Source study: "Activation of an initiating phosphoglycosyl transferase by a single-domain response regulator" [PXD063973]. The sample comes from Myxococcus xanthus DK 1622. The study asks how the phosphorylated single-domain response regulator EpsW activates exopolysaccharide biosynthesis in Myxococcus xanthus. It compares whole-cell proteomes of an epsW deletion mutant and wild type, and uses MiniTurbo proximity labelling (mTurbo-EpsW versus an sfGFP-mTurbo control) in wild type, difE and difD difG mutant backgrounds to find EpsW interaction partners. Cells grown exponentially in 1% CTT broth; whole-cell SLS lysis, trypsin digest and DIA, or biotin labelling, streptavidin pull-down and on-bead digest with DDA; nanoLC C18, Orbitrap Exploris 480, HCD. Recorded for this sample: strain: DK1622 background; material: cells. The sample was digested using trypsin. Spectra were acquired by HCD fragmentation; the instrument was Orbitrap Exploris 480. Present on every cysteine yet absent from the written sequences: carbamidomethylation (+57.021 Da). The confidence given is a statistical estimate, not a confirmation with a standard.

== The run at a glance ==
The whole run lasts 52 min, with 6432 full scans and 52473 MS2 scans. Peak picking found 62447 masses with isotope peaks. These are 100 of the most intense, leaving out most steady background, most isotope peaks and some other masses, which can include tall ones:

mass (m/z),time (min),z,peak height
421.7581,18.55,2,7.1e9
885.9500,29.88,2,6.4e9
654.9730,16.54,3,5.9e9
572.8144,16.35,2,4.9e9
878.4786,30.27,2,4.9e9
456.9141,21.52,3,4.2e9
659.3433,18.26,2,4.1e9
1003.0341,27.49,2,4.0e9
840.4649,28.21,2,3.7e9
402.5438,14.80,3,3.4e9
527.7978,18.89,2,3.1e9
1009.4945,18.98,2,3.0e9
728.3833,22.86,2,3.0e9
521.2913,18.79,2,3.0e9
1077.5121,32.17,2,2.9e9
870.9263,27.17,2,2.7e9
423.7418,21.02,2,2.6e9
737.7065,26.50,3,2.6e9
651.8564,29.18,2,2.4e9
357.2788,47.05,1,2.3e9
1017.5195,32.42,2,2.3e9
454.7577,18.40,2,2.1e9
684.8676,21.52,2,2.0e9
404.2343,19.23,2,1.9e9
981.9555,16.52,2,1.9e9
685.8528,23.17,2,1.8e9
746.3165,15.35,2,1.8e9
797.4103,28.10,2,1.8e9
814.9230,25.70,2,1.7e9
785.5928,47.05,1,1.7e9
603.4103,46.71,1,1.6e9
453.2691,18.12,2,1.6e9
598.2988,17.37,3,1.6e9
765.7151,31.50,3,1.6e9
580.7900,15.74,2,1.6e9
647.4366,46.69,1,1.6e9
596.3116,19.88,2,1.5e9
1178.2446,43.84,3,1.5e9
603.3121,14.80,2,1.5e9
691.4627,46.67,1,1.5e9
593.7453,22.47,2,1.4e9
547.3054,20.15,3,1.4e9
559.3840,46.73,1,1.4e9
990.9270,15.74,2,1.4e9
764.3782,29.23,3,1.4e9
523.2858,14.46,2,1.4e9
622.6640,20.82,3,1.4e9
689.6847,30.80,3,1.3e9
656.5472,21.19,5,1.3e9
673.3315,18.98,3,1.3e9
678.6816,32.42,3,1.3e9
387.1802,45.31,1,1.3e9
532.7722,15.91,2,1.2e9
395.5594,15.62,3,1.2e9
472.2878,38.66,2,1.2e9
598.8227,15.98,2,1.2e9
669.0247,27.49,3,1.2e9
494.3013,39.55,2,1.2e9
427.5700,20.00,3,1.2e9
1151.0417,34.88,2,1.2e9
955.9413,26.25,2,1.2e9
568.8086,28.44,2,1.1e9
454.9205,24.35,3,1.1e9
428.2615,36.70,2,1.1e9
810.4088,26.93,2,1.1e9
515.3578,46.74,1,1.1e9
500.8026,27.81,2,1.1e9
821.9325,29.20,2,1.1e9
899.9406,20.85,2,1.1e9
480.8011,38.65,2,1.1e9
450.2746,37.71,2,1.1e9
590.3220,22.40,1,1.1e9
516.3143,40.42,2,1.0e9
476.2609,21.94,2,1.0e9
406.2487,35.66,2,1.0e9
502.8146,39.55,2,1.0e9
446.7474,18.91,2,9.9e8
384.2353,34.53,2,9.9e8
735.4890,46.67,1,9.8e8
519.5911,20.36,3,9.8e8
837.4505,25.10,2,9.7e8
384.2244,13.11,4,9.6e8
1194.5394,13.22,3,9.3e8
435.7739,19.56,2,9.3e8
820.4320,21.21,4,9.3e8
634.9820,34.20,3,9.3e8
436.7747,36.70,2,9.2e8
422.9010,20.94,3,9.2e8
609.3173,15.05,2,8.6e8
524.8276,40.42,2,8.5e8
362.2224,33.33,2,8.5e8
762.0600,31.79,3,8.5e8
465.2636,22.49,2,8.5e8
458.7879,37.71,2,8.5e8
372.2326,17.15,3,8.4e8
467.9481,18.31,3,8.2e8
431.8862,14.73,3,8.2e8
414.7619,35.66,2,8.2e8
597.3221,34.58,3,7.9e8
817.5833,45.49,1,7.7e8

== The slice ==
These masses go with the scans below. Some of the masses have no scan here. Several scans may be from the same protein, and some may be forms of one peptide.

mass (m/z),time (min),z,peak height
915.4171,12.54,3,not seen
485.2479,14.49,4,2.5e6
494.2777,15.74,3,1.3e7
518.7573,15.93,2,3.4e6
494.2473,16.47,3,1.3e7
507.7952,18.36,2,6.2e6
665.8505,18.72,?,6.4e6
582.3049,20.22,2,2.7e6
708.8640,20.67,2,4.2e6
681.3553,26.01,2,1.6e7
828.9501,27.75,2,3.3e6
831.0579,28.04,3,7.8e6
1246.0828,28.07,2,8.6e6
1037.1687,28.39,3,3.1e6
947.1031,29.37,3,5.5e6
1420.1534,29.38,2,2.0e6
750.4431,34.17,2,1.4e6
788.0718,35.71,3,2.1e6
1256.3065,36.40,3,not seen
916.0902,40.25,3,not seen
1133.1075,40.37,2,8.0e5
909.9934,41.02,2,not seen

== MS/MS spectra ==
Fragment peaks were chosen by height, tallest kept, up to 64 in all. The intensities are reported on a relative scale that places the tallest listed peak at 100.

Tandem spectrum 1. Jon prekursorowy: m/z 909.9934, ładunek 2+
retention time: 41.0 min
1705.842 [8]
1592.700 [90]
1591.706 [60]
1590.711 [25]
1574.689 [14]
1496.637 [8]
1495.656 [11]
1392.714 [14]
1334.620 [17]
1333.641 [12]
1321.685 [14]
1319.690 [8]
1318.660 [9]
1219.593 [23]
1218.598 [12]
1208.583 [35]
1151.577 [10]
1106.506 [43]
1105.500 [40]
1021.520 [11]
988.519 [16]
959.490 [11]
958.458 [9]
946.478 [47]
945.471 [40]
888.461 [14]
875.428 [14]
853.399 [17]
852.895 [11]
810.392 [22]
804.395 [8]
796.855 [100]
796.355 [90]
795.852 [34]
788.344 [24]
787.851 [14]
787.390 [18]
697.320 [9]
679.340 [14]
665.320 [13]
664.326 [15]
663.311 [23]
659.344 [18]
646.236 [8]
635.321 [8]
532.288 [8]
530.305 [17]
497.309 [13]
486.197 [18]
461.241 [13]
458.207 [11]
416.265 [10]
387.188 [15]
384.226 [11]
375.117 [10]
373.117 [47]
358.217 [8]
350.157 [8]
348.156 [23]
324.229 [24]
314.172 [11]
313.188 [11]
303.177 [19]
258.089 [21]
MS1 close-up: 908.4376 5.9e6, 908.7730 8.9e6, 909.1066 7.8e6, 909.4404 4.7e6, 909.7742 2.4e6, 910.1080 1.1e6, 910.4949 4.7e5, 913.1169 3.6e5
Peak annotations:
| m/z | ion |
|---|---|
| 1208.583 | y11 |
| 988.519 | y9 |
| 1321.685 | y12 |
| 1392.714 | y13 |
| 875.428 | y8 |
| 497.309 | b6 |
| 313.188 | b4 |
| 1151.577 | y10 |
| 804.395 | y7 |
Sequence: AGIALALGYLADVTQDAR picked at isotope +1
Probability correct: 0.90
Not ruled out: n/a
Protein: Lantibiotic modification protein (MXAN_2857, Q1D8F5)

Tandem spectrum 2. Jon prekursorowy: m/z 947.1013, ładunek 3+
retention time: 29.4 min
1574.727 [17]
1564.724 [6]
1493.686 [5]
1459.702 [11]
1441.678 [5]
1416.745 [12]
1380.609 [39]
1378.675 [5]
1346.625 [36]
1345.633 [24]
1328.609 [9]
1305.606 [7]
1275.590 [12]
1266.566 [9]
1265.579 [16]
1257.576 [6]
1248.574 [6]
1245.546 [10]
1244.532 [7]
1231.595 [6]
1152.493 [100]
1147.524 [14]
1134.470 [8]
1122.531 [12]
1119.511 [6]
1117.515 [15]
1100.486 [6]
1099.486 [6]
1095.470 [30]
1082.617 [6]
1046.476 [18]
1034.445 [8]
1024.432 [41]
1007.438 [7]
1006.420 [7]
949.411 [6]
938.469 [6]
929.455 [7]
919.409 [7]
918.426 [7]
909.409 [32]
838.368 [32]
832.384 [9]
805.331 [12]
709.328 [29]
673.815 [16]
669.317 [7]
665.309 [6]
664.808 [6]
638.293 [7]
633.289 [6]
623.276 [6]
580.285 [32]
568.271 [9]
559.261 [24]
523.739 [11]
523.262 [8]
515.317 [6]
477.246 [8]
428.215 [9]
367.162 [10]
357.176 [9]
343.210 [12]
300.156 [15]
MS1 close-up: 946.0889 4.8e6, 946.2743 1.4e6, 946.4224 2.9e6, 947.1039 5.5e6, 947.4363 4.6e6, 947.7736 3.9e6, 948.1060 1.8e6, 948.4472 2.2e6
Peak annotations:
| m/z | ion |
|---|---|
| 1152.493 | y12 |
| 1024.432 | y10 |
| 1380.609 | y14 |
| 1346.625 | b14 |
| 838.368 | y8 |
| 580.285 | y6 |
| 909.409 | y9 |
| 1095.470 | y11 |
| 709.328 | y7 |
| 1574.727 | b16 |
| 1265.579 | y13 |
| 300.156 | int. AID |
| 1147.524 | b12 |
| 1275.590 | b13 |
| 1459.702 | b15 |
| 367.162 | y4 |
| 568.271 | b7 |
| 832.384 | b9 |
| 428.215 | int. DLQA |
| 1328.609 | b14-H2O |
| 357.176 | int. DLQ |
| 1034.445 | b11 |
| 523.262 | y5 |
| 1134.470 | y12-H2O |
| 1305.606 | y26 2+ |
| 919.409 | b10 |
| 669.317 | b8 |
| 1006.420 | y10-H2O |
| 1257.576 | b13-H2O |
| 633.289 | y13 2+ |
| 1564.724 | y16 |
| 1493.686 | y15 |
| 1441.678 | b15-H2O |
Sequence: GATPPGSTYSDLQAIDIGADAEEGRYGGA
Probability correct: 0.99
Not ruled out: n/a
Protein: Cytochrome c oxidase, subunit IV (MXAN_6089, Q1CZE9)

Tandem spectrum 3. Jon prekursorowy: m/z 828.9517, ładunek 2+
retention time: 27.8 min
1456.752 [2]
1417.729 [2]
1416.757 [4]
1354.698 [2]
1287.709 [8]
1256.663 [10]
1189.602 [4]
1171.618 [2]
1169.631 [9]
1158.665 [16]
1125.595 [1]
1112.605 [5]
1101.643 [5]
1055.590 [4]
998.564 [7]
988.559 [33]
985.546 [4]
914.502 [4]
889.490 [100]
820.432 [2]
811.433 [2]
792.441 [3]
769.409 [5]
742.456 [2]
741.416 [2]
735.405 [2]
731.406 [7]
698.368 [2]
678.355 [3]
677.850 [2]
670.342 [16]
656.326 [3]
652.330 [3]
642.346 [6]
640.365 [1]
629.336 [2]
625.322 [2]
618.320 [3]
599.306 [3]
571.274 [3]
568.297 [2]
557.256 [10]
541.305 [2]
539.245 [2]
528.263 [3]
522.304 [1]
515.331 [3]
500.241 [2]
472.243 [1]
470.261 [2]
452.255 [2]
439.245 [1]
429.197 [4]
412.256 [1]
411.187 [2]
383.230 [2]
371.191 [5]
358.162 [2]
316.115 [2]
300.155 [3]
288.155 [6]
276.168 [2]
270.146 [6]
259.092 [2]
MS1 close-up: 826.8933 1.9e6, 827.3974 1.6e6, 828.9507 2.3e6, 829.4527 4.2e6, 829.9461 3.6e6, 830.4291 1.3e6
Peak annotations:
| m/z | ion |
|---|---|
| 1256.663 | y13 |
| 1169.631 | y12 |
| 731.406 | y6 |
| 998.564 | y9 |
| 288.155 | b3 |
| 270.146 | b3-H2O |
| 1112.605 | y11 |
| 1055.590 | y10 |
| 618.320 | y5 |
| 470.261 | b5-H2O |
| 383.230 | b4-H2O |
| 820.432 | parent-NH3 2+ |
| 276.168 | y2 |
| 472.243 | y4-H2O |
Sequence: SISLSGGGPAVIQDVTR
Probability correct: 0.99
Not ruled out: n/a
Protein: BatD protein (MXAN_5660, Q1D0M5)
Probably mixed in: LLDQGM[+15.9949]AGDNIGALVR (2+), giving y5 515.331, y7 742.456, y9 914.502, y10 985.546, y12 1189.602

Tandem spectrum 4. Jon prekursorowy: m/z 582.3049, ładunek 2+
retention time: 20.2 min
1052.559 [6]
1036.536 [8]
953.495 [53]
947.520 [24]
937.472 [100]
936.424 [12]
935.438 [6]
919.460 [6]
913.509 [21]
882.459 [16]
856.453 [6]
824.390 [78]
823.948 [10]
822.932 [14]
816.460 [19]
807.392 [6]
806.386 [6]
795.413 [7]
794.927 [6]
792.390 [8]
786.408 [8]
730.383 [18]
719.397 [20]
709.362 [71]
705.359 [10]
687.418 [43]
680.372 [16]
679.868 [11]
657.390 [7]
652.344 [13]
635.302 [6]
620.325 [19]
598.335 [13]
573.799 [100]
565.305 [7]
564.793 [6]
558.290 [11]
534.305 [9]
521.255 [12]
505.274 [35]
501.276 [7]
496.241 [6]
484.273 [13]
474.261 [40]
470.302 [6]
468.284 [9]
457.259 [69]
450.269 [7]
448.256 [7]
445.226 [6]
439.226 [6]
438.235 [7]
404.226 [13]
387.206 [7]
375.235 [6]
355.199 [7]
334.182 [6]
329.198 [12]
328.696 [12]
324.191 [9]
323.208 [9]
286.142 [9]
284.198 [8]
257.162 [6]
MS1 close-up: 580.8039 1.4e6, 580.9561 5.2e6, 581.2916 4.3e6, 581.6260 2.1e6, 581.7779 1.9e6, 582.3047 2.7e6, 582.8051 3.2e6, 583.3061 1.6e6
Peak annotations:
| m/z | ion |
|---|---|
| 573.799 | parent-NH3 2+ |
| 457.259 | y9 2+ |
| 687.418 | y7 |
| 913.509 | y9 |
| 816.460 | y8 |
| 448.256 | y9-H2O 2+ |
| 375.235 | y3 |
Sequence: YSPEGGVVSLR
Probability correct: 0.90
Not ruled out: n/a
Protein: histidine kinase (MXAN_6053, Q1CZI5)

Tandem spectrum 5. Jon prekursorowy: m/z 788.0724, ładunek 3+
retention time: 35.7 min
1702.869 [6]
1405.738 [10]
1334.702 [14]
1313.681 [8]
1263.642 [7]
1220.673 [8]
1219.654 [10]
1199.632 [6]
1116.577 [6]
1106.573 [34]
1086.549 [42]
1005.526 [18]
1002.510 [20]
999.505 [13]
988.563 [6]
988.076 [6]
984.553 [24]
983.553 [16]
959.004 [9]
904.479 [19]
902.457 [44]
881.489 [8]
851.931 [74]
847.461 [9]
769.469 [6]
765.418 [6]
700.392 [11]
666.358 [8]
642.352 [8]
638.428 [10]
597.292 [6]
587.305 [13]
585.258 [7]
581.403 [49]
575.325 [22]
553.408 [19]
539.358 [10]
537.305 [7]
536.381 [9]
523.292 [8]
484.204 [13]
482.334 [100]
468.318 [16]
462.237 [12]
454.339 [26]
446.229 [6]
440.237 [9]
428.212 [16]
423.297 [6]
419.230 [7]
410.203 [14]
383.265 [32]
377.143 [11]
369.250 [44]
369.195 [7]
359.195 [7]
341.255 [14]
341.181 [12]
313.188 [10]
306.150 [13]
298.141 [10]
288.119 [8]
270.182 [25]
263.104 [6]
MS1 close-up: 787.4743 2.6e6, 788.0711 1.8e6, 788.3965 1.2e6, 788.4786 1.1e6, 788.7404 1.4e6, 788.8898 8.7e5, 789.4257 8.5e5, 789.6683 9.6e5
Peak annotations:
| m/z | ion |
|---|---|
| 851.931 | y16 2+ |
| 902.457 | y17 2+ |
| 1106.573 | y10 |
| 1002.510 | y19 2+ |
| 904.479 | y8 |
| 1005.526 | y9 |
| 428.212 | b5-H2O |
| 1334.702 | y12 |
| 587.305 | y5 |
| 484.204 | int. PAEAD |
| 341.181 | b4-H2O |
| 700.392 | y6 |
| 1405.738 | y13 |
| 1219.654 | y11 |
| 298.141 | int. PAE |
| 959.004 | y18 2+ |
| 847.461 | y7 |
| 440.237 | y4 |
| 642.352 | b7-H2O |
| 369.195 | y3 |
| 419.230 | int. TGFL |
| 359.195 | b4 |
| 1702.869 | y16 |
| 597.292 | int. PAEADI |
| 446.229 | b5 |
Sequence: SGTLSITPAEADITTGFLFAGHR
Probability correct: 0.99
Not ruled out: n/a
Protein: BatD protein (MXAN_5660, Q1D0M5)
Probably mixed in: FDGGISSFVEYLNK (2+), giving b2 263.104, y4 537.305, y6 765.418, y9 1086.549, y10 1199.632, y12 1313.681

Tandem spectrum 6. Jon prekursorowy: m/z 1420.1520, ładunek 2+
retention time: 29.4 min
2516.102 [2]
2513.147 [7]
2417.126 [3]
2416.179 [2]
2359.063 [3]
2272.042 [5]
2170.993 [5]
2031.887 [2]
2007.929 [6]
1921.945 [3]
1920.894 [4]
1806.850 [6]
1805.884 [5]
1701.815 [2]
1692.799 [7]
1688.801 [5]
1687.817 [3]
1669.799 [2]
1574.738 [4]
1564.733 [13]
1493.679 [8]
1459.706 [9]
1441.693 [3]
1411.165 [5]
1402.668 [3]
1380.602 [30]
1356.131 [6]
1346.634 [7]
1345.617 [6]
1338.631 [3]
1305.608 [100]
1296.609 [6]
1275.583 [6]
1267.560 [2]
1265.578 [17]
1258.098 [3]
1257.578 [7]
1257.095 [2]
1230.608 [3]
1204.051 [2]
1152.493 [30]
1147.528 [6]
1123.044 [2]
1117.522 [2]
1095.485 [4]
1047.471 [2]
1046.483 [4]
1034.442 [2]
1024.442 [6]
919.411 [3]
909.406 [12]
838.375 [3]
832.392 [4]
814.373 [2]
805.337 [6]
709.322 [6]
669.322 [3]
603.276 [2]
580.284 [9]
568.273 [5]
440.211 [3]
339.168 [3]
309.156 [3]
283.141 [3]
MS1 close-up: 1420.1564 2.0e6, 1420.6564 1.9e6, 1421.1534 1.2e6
The same neutral mass as scan 2, at another charge and at about the same time. The peaks in common include scan 2's y10, y11, y12, y13, y14, y15, y16 and y26 2+.
Peak annotations:
| m/z | ion |
|---|---|
| 1305.608 | y26 2+ |
| 1152.493 | y12 |
| 1380.602 | y14 |
| 1265.578 | y13 |
| 1564.733 | y16 |
| 909.406 | y9 |
| 1459.706 | b15 |
| 580.284 | y6 |
| 1493.679 | y15 |
| 1346.634 | b14 |
| 2513.147 | y25 |
| 1257.578 | b13-H2O |
| 1692.799 | y17 |
| 2007.929 | y20 |
| 1356.131 | y27 2+ |
| 1147.528 | b12 |
| 1024.442 | y10 |
| 709.322 | y7 |
| 1296.609 | y26-H2O 2+ |
| 1275.583 | b13 |
| 1411.165 | parent-H2O 2+ |
| 1805.884 | y18 |
| 568.273 | b7 |
| 2272.042 | y22 |
| 2170.993 | y21 |
| 832.392 | b9 |
| 1095.485 | y11 |
| 1574.738 | b16 |
| 1920.894 | y19 |
| 1441.693 | b15-H2O |
| 1687.817 | b17 |
| 2359.063 | y23 |
| 919.411 | b10 |
| 669.322 | b8 |
| 309.156 | b4-H2O |
| 838.375 | y8 |
| 339.168 | int. PPGS |
| 814.373 | b9-H2O |
| 1669.799 | b17-H2O |
| 1034.442 | b11 |
| 1257.095 | y25 2+ |
| 603.276 | int. PPGSTY |
Sequence: GATPPGSTYSDLQAIDIGADAEEGRYGGA
Probability correct: 0.99
Not ruled out: n/a
Protein: Cytochrome c oxidase, subunit IV (MXAN_6089, Q1CZE9)

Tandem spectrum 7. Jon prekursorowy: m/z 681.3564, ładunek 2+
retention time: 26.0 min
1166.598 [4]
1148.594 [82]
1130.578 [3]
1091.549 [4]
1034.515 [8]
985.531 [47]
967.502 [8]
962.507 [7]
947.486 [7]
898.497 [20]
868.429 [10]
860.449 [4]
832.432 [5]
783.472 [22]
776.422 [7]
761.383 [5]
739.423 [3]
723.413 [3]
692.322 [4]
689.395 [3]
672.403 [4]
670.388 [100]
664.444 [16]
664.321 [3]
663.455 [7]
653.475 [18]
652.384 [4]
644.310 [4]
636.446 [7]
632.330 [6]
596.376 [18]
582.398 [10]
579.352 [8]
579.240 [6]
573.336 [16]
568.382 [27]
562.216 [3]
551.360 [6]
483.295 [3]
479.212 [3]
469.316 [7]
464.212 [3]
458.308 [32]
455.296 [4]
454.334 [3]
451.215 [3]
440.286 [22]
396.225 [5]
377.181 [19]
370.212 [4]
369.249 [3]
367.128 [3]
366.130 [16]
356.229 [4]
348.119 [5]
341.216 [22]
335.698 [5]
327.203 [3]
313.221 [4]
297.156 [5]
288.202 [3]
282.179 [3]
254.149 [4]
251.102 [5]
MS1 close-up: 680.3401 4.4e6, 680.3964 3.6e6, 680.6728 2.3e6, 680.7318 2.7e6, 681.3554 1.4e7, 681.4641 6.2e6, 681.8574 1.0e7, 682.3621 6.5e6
Peak annotations:
| m/z | ion |
|---|---|
| 868.429 | b9-H2O |
| 1034.515 | y10 |
| 947.486 | y9 |
| 761.383 | y7 |
| 860.449 | y8 |
| 1130.578 | y11-NH3 |
Sequence: VDLSSVDAVTMPK
Probability correct: 0.90
Not ruled out: n/a
Protein: BatD protein (MXAN_5660, Q1D0M5)

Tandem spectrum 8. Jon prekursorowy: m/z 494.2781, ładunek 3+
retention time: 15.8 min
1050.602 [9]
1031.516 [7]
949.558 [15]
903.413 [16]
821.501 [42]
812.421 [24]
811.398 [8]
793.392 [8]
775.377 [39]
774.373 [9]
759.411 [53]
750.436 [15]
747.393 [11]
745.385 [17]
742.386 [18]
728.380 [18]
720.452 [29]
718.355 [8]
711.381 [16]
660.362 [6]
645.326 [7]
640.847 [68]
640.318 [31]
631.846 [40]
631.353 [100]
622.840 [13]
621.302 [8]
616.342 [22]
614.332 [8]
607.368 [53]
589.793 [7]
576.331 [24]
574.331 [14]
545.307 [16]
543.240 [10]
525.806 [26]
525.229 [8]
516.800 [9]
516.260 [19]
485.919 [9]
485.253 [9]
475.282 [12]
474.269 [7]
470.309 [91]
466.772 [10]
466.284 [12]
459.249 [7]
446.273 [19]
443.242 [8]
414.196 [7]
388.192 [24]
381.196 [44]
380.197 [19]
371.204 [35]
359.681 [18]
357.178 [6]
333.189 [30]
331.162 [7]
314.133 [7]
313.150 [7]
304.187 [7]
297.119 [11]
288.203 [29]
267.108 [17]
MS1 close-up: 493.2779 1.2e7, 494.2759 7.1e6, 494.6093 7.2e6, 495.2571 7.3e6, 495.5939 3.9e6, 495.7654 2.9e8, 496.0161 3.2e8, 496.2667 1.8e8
Peak annotations:
| m/z | ion |
|---|---|
| 470.309 | y4 |
| 640.847 | y11 2+ |
| 607.368 | y5 |
| 821.501 | y7 |
| 631.846 | y11-H2O 2+ |
| 720.452 | y6 |
| 525.806 | y9 2+ |
| 576.331 | y10 2+ |
| 949.558 | y8 |
| 475.282 | y8 2+ |
| 466.772 | y8-NH3 2+ |
| 516.800 | y9-H2O 2+ |
| 1050.602 | y9 |
| 313.150 | int. TTQ-H2O |
| 331.162 | int. TTQ |
| 304.187 | y5 2+ |
Sequence: TVETTQTLHPVVR
Probability correct: 0.90
Not ruled out: n/a
Protein: Outer membrane protein beta-barrel domain-containing protein (MXAN_5300, Q1D1M2)

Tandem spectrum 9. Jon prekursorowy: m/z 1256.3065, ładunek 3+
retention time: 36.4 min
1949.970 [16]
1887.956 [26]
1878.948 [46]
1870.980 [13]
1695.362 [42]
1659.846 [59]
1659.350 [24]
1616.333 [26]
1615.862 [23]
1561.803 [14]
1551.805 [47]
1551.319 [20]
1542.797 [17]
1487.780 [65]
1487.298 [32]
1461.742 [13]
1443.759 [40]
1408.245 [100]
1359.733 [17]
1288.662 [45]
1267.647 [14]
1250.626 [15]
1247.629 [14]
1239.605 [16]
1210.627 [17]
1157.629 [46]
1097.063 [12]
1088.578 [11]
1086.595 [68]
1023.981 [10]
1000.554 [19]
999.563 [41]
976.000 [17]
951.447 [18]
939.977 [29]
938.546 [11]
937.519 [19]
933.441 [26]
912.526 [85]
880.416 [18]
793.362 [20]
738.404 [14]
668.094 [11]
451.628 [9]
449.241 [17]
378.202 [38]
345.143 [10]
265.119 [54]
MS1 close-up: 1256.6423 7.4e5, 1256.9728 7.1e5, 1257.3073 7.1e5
Peak annotations:
| m/z | ion |
|---|---|
| 1408.245 | y28 2+ |
| 912.526 | y9 |
| 1086.595 | y11 |
| 1659.846 | y33 2+ isotope |
| 265.119 | b2 |
| 1157.629 | y12 |
| 1878.948 | y19 |
| 1288.662 | y13 |
| 999.563 | y10 |
| 1443.759 | y29 2+ |
| 378.202 | b3 |
| 1487.298 | y30 2+ |
| 939.977 | y19 2+ |
| 1887.956 | b18 |
| 933.441 | b9-H2O |
| 1659.350 | y33 2+ |
| 793.362 | b7 |
| 1551.319 | y31 2+ |
| 951.447 | b9 |
| 880.416 | b8 |
| 1542.797 | y31-NH3 2+ |
| 1359.733 | y27 2+ |
| 449.241 | b4 |
| 1239.605 | b24 2+ |
| 1949.970 | y20 |
| 1267.647 | y25 2+ |
| 1561.803 | y16 |
| 1870.980 | b18-NH3 |
| 1097.063 | y22 2+ |
| 345.143 | int. SEQ |
Sequence: TYLASEQSAPALDLLDKAPGYTTAMASSPSGNVLGLR picked at isotope +1
Probability correct: 0.99
Not ruled out: n/a
Protein: TolB protein protein (MXAN_2422, Q1D9N1)

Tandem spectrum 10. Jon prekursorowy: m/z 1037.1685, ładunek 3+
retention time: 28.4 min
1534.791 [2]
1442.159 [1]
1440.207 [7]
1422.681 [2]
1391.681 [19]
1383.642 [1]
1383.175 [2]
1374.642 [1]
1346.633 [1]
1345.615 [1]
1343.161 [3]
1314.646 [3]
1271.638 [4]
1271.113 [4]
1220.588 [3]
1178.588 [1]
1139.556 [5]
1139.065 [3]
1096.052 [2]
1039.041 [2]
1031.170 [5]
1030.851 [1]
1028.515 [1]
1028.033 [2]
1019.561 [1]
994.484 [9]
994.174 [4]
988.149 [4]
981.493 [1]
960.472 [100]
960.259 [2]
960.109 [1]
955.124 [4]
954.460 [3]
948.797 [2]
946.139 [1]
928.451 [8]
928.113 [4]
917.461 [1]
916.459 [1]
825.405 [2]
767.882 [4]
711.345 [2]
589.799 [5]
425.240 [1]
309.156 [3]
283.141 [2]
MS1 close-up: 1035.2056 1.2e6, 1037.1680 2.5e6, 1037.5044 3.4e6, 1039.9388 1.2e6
Peak annotations:
| m/z | ion |
|---|---|
| 960.472 | y28 3+ |
| 1391.681 | y27 2+ |
| 1440.207 | y28 2+ |
| 589.799 | y11 2+ |
| 1031.170 | parent-NH3 3+ |
| 767.882 | y15 2+ |
| 1271.113 | y24 2+ |
| 1220.588 | y23 2+ |
| 1343.161 | y26 2+ |
| 1314.646 | y25 2+ |
| 309.156 | b4-H2O |
| 1139.065 | y22 2+ |
| 825.405 | y16 2+ |
| 1534.791 | y15 |
| 1383.175 | y27-NH3 2+ |
| 711.345 | y14 2+ |
| 917.461 | y18 2+ |
| 981.493 | y19 2+ |
| 1346.633 | b14 |
| 425.240 | y8 2+ |
| 1178.588 | y11 |
Sequence: GATPPGSTYSDLQAIDIGADAEEGRYGGAIR picked at isotope +1
Probability correct: 0.99
Not ruled out: n/a
Protein: Cytochrome c oxidase, subunit IV (MXAN_6089, Q1CZE9)

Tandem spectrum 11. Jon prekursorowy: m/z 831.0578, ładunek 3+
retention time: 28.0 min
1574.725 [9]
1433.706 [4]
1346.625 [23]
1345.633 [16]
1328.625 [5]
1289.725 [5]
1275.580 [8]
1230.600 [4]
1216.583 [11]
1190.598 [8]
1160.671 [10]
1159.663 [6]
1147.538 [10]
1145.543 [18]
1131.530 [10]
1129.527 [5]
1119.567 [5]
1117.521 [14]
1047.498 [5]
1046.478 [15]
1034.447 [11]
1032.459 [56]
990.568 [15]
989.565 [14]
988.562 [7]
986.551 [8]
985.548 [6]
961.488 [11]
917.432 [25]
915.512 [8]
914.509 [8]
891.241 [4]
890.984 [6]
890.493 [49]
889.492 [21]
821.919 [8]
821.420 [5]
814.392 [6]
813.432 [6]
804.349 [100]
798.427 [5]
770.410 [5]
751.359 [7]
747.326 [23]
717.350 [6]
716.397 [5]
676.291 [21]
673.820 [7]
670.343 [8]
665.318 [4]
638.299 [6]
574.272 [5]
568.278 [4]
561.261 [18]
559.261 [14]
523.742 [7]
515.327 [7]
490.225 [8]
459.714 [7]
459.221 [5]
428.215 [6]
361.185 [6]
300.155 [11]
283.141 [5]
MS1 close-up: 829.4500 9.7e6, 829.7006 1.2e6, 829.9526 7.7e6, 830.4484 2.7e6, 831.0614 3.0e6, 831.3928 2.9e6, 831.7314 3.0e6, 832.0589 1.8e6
Compared with scan 2, the neutral mass is about 348.13 Da lighter. Shared peaks include that scan's b7, b11, b12, b13, b14 and b16. Moved by the same mass, divided by the ion's charge: scan 2's y10 to 676.291 (y6 here), y11 to 747.326 (y7 here), y12 to 804.349 (y8 here), y13 to 917.432 (y9 here), y13 2+ to 459.221 (y9 2+ here).
Peak annotations:
| m/z | ion |
|---|---|
| 804.349 | y8 |
| 1032.459 | y10 |
| 917.432 | y9 |
| 747.326 | y7 |
| 1346.625 | b14 |
| 676.291 | y6 |
| 1145.543 | y11 |
| 561.261 | y5 |
| 1216.583 | y12 |
| 1034.447 | b11 |
| 300.155 | int. AID |
| 1147.538 | b12 |
| 1131.530 | y22 2+ |
| 1574.725 | b16 |
| 490.225 | y4 |
| 1275.580 | b13 |
| 361.185 | y3 |
| 428.215 | int. DLQA |
| 1129.527 | b12-H2O |
| 1328.625 | b14-H2O |
| 459.221 | y9 2+ |
| 568.278 | b7 |
Sequence: GATPPGSTYSDLQAIDIGADAEEGR
Probability correct: 0.99
Not ruled out: n/a
Protein: Cytochrome c oxidase, subunit IV (MXAN_6089, Q1CZE9)

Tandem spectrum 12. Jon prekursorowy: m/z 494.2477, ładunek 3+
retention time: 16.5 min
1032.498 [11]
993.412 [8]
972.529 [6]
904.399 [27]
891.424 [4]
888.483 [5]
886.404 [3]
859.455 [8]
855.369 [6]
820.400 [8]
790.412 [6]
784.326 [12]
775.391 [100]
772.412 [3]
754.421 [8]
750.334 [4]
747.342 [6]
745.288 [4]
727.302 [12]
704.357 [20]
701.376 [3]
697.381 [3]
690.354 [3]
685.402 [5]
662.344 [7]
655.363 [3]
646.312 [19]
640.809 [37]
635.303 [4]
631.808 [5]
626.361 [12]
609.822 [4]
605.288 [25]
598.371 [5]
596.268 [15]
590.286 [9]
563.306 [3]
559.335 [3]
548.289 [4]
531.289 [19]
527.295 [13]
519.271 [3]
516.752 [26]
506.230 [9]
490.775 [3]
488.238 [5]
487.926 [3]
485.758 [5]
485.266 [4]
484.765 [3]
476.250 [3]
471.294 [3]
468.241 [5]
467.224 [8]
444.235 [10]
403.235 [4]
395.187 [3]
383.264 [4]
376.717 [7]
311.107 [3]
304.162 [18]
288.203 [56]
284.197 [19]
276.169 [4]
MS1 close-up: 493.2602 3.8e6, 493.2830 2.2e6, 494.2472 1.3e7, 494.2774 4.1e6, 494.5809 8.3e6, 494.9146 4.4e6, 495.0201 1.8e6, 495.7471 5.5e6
Peak annotations:
| m/z | ion |
|---|---|
| 304.162 | y2 |
| 596.268 | y4 |
| 527.295 | b5 |
| 626.361 | b6 |
| 784.326 | y6 |
| 727.302 | y5 |
| 754.421 | b8 |
| 467.224 | y3 |
| 855.369 | y7 |
| 488.238 | parent-H2O 3+ |
| 598.371 | a6 |
Sequence: LRDAAVAGMEYER
Probability correct: 0.99
Not ruled out: n/a
Protein: Lantibiotic modification protein (MXAN_2857, Q1D8F5)
Probably mixed in: VIAVVSDER (2+), giving b3 284.197, b4 383.264, y5 605.288, y6 704.357, y7 775.391, y8 888.483

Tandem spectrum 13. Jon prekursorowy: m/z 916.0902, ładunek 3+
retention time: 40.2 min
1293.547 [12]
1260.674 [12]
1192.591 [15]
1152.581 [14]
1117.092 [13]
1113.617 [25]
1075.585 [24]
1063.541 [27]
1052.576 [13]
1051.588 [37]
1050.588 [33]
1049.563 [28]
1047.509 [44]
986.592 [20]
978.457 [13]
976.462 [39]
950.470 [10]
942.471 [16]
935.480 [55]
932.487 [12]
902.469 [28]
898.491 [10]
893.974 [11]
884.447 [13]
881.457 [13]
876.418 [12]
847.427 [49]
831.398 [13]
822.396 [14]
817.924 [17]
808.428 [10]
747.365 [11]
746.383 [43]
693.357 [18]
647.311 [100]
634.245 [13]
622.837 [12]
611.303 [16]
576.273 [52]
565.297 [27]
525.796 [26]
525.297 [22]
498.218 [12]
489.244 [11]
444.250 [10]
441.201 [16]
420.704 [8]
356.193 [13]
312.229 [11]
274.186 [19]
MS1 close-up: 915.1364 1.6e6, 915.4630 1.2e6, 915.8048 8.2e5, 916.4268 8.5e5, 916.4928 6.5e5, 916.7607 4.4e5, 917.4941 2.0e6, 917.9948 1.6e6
Peak annotations:
| m/z | ion |
|---|---|
| 647.311 | y6 |
| 935.480 | b9 |
| 576.273 | y5 |
| 847.427 | y8 |
| 1047.509 | y10 |
| 746.383 | y7 |
| 976.462 | y9 |
| 565.297 | b6 |
| 1063.541 | b11 |
| 693.357 | b7 |
| 1192.591 | b12 |
| 822.396 | b8 |
| 489.244 | y4 |
Sequence: AGPPELQEIGAEFNDMAETVASQDAR
Probability correct: 0.99
Not ruled out: n/a
Protein: histidine kinase (MXAN_6053, Q1CZI5)

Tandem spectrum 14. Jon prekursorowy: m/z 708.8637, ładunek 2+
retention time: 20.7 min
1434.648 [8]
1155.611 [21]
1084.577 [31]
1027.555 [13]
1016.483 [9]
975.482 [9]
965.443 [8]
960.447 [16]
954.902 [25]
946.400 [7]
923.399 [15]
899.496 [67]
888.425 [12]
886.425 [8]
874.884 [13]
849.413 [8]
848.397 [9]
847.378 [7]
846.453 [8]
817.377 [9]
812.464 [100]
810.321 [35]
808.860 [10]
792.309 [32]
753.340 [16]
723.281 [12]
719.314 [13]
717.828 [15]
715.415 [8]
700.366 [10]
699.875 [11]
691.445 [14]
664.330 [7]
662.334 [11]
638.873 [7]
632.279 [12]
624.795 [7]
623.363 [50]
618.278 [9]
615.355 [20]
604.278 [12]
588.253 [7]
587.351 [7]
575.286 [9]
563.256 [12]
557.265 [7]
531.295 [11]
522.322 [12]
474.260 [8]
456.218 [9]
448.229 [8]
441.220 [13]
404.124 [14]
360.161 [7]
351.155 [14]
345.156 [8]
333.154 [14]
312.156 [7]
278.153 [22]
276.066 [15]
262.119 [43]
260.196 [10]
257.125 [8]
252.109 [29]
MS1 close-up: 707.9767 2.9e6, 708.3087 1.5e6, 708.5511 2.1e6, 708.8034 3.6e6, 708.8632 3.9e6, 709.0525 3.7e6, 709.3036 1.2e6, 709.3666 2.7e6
Peak annotations:
| m/z | ion |
|---|---|
| 812.464 | y8 |
| 899.496 | y9 |
| 262.119 | b2 |
| 1084.577 | y11 |
| 1155.611 | y12 |
| 333.154 | b3 |
| 1027.555 | y10 |
| 715.415 | y7 |
| 257.125 | int. AGQ |
| 587.351 | y5 |
Sequence: FNAGQSPGALVEAR
Probability correct: 0.99
Not ruled out: n/a
Protein: Lantibiotic modification protein (MXAN_2857, Q1D8F5)

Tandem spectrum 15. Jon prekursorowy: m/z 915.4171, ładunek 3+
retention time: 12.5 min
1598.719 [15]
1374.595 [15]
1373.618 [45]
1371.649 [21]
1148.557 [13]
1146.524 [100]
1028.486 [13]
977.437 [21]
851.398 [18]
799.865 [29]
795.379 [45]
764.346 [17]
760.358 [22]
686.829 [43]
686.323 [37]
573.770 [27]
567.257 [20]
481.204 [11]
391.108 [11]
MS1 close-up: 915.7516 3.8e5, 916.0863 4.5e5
Peak annotations:
| m/z | ion |
|---|---|
| 1146.524 | y11 |
| 1373.618 | b14 |
| 686.829 | y14 2+ isotope |
| 686.323 | y14 2+ |
| 799.865 | b17 2+ |
| 573.770 | y11 2+ |
| 760.358 | y7 |
| 977.437 | b9 |
| 1371.649 | y14 |
| 567.257 | b5 |
| 764.346 | b16 2+ |
| 1598.719 | b17 |
Sequence: TAHEQPPESPGGANPGAPTTSPDQGDTK
Probability correct: 0.60
Not ruled out: n/a
Protein: TolB protein protein (MXAN_2422, Q1D9N1), if the peptide is right

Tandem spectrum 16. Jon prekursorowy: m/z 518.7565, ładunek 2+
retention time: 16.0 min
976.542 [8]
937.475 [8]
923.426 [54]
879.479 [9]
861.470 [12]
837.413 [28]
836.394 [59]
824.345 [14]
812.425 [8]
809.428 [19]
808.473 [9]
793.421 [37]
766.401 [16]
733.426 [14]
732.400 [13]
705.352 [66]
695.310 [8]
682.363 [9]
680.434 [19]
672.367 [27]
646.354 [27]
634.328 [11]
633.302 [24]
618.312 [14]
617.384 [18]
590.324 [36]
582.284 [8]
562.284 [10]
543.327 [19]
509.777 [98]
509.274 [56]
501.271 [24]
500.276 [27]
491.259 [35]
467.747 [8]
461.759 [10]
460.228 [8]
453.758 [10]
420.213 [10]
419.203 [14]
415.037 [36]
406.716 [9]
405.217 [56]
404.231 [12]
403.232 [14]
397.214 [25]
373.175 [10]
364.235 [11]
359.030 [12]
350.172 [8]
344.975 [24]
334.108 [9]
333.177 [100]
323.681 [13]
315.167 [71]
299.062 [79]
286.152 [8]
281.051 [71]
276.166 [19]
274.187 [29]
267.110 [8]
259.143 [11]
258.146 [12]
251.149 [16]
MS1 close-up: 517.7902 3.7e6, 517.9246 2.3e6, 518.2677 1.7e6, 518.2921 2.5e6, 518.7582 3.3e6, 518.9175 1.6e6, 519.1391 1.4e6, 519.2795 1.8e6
Peak annotations:
| m/z | ion |
|---|---|
| 315.167 | int. VSQ |
| 705.352 | y6 |
| 836.394 | y7 |
| 923.426 | y8 |
| 590.324 | y5 |
| 491.259 | y4 |
| 633.302 | b6 |
| 276.166 | y2 |
| 404.231 | y3 |
| 259.143 | y2-NH3 |
| 334.108 | int. SMD |
Sequence: LSMDVSQTR
Probability correct: 0.99
Not ruled out: n/a
Protein: BatD protein (MXAN_5660, Q1D0M5)

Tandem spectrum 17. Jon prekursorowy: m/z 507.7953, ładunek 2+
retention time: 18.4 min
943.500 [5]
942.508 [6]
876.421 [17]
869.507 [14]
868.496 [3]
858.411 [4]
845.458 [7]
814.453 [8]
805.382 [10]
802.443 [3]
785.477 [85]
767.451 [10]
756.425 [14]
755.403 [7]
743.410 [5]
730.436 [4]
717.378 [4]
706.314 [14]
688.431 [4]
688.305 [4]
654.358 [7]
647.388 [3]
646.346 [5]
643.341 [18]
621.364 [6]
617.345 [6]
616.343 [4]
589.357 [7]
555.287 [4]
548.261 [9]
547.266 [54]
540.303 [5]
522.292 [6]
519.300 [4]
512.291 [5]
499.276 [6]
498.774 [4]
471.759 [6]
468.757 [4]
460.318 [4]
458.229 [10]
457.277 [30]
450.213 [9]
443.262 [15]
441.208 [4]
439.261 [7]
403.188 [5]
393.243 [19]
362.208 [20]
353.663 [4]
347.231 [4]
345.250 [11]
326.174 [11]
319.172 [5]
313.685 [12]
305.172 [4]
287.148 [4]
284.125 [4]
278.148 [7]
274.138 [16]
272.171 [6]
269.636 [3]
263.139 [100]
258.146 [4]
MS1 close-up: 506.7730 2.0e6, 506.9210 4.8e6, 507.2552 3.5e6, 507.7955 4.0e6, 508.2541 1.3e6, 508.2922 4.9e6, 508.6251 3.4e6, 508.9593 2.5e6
Peak annotations:
| m/z | ion |
|---|---|
| 785.477 | y7 |
| 457.277 | y8 2+ |
| 393.243 | y7 2+ |
| 326.174 | int. PVE |
| 439.261 | int. PVEL |
| 589.357 | y5 |
| 499.276 | parent-NH3 2+ |
| 540.303 | int. PVELT |
| 460.318 | y4 |
| 555.287 | b5 |
| 688.431 | y6 |
| 347.231 | y3 |
| 868.496 | b8 |
Sequence: TQPVELTVK
Probability correct: 0.90
Not ruled out: n/a
Protein: BatD protein (MXAN_5660, Q1D0M5)

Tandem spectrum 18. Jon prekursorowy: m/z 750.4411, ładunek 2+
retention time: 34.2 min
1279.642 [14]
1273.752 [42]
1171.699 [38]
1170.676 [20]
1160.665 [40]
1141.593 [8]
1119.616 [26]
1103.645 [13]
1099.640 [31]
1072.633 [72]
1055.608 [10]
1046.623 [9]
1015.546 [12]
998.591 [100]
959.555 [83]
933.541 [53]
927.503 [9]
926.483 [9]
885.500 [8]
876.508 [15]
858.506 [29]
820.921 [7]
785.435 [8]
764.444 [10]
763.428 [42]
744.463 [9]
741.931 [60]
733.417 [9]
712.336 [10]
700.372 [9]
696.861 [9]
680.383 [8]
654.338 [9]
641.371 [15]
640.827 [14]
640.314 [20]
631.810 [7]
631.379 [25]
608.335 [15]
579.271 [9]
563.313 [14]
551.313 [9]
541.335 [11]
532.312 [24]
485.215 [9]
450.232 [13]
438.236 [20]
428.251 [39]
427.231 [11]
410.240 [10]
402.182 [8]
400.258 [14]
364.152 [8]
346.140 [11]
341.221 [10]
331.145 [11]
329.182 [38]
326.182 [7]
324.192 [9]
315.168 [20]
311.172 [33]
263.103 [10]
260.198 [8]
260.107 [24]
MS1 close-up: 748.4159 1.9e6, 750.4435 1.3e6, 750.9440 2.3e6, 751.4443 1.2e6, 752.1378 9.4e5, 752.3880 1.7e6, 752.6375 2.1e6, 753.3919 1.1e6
Peak annotations:
| m/z | ion |
|---|---|
| 959.555 | y9 |
| 1072.633 | y10 |
| 741.931 | parent-NH3 2+ |
| 428.251 | b4 |
| 329.182 | b3 |
| 1171.699 | y11 |
| 311.172 | b3-H2O |
| 858.506 | y8 |
| 631.379 | y6 |
| 532.312 | y5 |
| 315.168 | int. SQV |
| 400.258 | a4 |
| 541.335 | b5 |
| 410.240 | b4-H2O |
| 341.221 | int. QVL |
| 1055.608 | b10 |
| 744.463 | y7 |
| 260.198 | y2 |
Sequence: LSQVLTNLVSNAIK
Probability correct: 0.99
Not ruled out: n/a
Protein: histidine kinase (MXAN_6053, Q1CZI5)

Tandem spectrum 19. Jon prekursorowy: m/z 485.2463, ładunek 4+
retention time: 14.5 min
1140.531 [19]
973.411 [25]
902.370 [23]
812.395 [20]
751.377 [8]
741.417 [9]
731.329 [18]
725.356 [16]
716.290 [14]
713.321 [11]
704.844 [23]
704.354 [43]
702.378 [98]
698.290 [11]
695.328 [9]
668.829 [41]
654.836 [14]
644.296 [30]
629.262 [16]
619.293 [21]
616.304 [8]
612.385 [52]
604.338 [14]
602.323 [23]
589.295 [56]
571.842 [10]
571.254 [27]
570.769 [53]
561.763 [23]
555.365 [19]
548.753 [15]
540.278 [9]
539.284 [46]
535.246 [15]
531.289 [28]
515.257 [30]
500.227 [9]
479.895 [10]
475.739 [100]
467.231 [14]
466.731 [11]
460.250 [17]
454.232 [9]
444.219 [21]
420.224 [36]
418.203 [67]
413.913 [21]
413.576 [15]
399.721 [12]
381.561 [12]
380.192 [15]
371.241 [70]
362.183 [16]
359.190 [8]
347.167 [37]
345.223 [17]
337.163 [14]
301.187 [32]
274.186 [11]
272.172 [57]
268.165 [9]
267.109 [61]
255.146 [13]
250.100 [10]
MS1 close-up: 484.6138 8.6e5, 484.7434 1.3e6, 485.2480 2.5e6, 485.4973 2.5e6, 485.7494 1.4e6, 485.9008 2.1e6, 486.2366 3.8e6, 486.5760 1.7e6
Peak annotations:
| m/z | ion |
|---|---|
| 418.203 | y4 |
| 570.769 | b10 2+ |
| 704.354 | b13 2+ |
| 668.829 | b12 2+ |
| 347.167 | y3 |
| 531.289 | y5 |
| 602.323 | y6 |
| 561.763 | b10-H2O 2+ |
| 619.293 | b11 2+ |
| 1140.531 | b10 |
| 460.250 | y13 3+ |
| 535.246 | b9 2+ |
| 399.721 | y8 2+ |
| 268.165 | int. APV |
Sequence: LTSEERDHTAPVALADGR
Probability correct: 0.90
Not ruled out: n/a
Protein: TolB protein protein (MXAN_2422, Q1D9N1)
Probably mixed in: AQHYESEGAIVPR (3+), giving y2 272.172, b3 337.163, y3 371.241, b4 500.227, y5 555.365, y6 612.385, b8 902.370

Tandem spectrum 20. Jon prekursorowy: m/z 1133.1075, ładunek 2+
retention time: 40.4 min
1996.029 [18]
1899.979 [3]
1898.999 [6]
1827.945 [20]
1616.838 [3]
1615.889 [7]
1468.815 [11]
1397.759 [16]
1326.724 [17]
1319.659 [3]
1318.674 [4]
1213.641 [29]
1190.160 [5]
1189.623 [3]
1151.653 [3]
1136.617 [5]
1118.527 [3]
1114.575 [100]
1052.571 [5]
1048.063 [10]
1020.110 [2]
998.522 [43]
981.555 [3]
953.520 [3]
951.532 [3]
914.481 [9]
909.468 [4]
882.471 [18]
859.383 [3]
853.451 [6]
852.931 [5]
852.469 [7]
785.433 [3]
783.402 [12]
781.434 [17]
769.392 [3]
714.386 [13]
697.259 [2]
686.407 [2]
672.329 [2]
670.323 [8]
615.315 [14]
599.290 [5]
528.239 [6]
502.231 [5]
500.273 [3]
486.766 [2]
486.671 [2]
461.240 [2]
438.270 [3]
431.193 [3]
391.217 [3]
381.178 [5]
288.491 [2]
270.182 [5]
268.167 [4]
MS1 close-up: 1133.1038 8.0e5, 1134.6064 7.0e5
Peak annotations:
| m/z | ion |
|---|---|
| 1114.575 | y9 |
| 998.522 | y18 2+ |
| 1213.641 | y10 |
| 1827.945 | y16 |
| 1996.029 | y18 |
| 1326.724 | y11 |
| 1397.759 | y12 |
| 615.315 | int. PDFAAL |
| 1468.815 | y13 |
| 1048.063 | y19 2+ |
| 914.481 | y16 2+ |
| 1615.889 | y14 |
| 1898.999 | y17 |
| 1052.571 | b11 |
| 270.182 | b3 |
| 381.178 | int. PAPD |
| 502.231 | int. PDFAA |
| 268.167 | int. VPA |
| 1151.653 | b12 |
| 431.193 | int. APDF |
| 438.270 | b5 |
Sequence: AVVPAPDFAALVPLETEQLER
Probability correct: 0.99
Not ruled out: n/a
Protein: Lantibiotic modification protein (MXAN_2857, Q1D8F5)

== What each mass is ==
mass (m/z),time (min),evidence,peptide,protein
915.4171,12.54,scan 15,TAHEQPPESPGGANPGAPTTSPDQGDTK (uncertain),"TolB protein protein (Q1D9N1), if the peptide is right"
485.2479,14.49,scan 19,LTSEERDHTAPVALADGR,TolB protein protein (Q1D9N1)
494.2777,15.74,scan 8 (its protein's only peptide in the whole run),TVETTQTLHPVVR,Outer membrane protein beta-barrel domain-containing protein (Q1D1M2) (rests on one peptide)
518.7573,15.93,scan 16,LSMDVSQTR,BatD protein (Q1D0M5)
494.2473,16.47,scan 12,LRDAAVAGMEYER,Lantibiotic modification protein (Q1D8F5)
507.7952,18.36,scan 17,TQPVELTVK,BatD protein (Q1D0M5)
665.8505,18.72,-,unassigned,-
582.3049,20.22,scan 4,YSPEGGVVSLR,histidine kinase (Q1CZI5)
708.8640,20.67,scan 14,FNAGQSPGALVEAR,Lantibiotic modification protein (Q1D8F5)
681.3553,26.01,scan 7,VDLSSVDAVTMPK,BatD protein (Q1D0M5)
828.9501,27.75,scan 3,SISLSGGGPAVIQDVTR,BatD protein (Q1D0M5)
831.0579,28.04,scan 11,GATPPGSTYSDLQAIDIGADAEEGR,"Cytochrome c oxidase, subunit IV (Q1CZE9)"
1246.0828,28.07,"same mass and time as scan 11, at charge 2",GATPPGSTYSDLQAIDIGADAEEGR,"Cytochrome c oxidase, subunit IV (Q1CZE9)"
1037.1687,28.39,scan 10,GATPPGSTYSDLQAIDIGADAEEGRYGGAIR picked at isotope +1,"Cytochrome c oxidase, subunit IV (Q1CZE9)"
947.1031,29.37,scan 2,GATPPGSTYSDLQAIDIGADAEEGRYGGA,"Cytochrome c oxidase, subunit IV (Q1CZE9)"
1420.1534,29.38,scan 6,GATPPGSTYSDLQAIDIGADAEEGRYGGA,"Cytochrome c oxidase, subunit IV (Q1CZE9)"
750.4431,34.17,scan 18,LSQVLTNLVSNAIK,histidine kinase (Q1CZI5)
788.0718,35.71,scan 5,SGTLSITPAEADITTGFLFAGHR,BatD protein (Q1D0M5)
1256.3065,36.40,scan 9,TYLASEQSAPALDLLDKAPGYTTAMASSPSGNVLGLR picked at isotope +1,TolB protein protein (Q1D9N1)
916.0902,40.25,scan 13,AGPPELQEIGAEFNDMAETVASQDAR,histidine kinase (Q1CZI5)
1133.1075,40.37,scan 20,AVVPAPDFAALVPLETEQLER,Lantibiotic modification protein (Q1D8F5)
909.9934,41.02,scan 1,AGIALALGYLADVTQDAR picked at isotope +1,Lantibiotic modification protein (Q1D8F5)

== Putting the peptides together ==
- Scans 1, 12, 14 and 20: 4 peptides of Lantibiotic modification protein (MXAN_2857, Q1D8F5). These scans cover residues 268-281, 579-599, 734-751 and 908-920 of its 1107 residues.
- Scans 2, 6, 10 and 11: 3 peptides of Cytochrome c oxidase, subunit IV (MXAN_6089, Q1CZE9). These scans cover residues 107-137 of its 151 residues.
- Scans 3, 5, 7, 16 and 17: 5 peptides of BatD protein (MXAN_5660, Q1D0M5). These scans cover residues 82-98, 127-135, 213-225, 267-289 and 322-330 of its 624 residues.
- Scans 4, 13 and 18: 3 peptides of histidine kinase (MXAN_6053, Q1CZI5). These scans cover residues 239-264 and 381-405 of its 485 residues.
- Scans 9 and 19: 2 peptides of TolB protein protein (MXAN_2422, Q1D9N1). These scans cover residues 477-513 and 717-734 of its 1225 residues. Scan 15 may belong here too.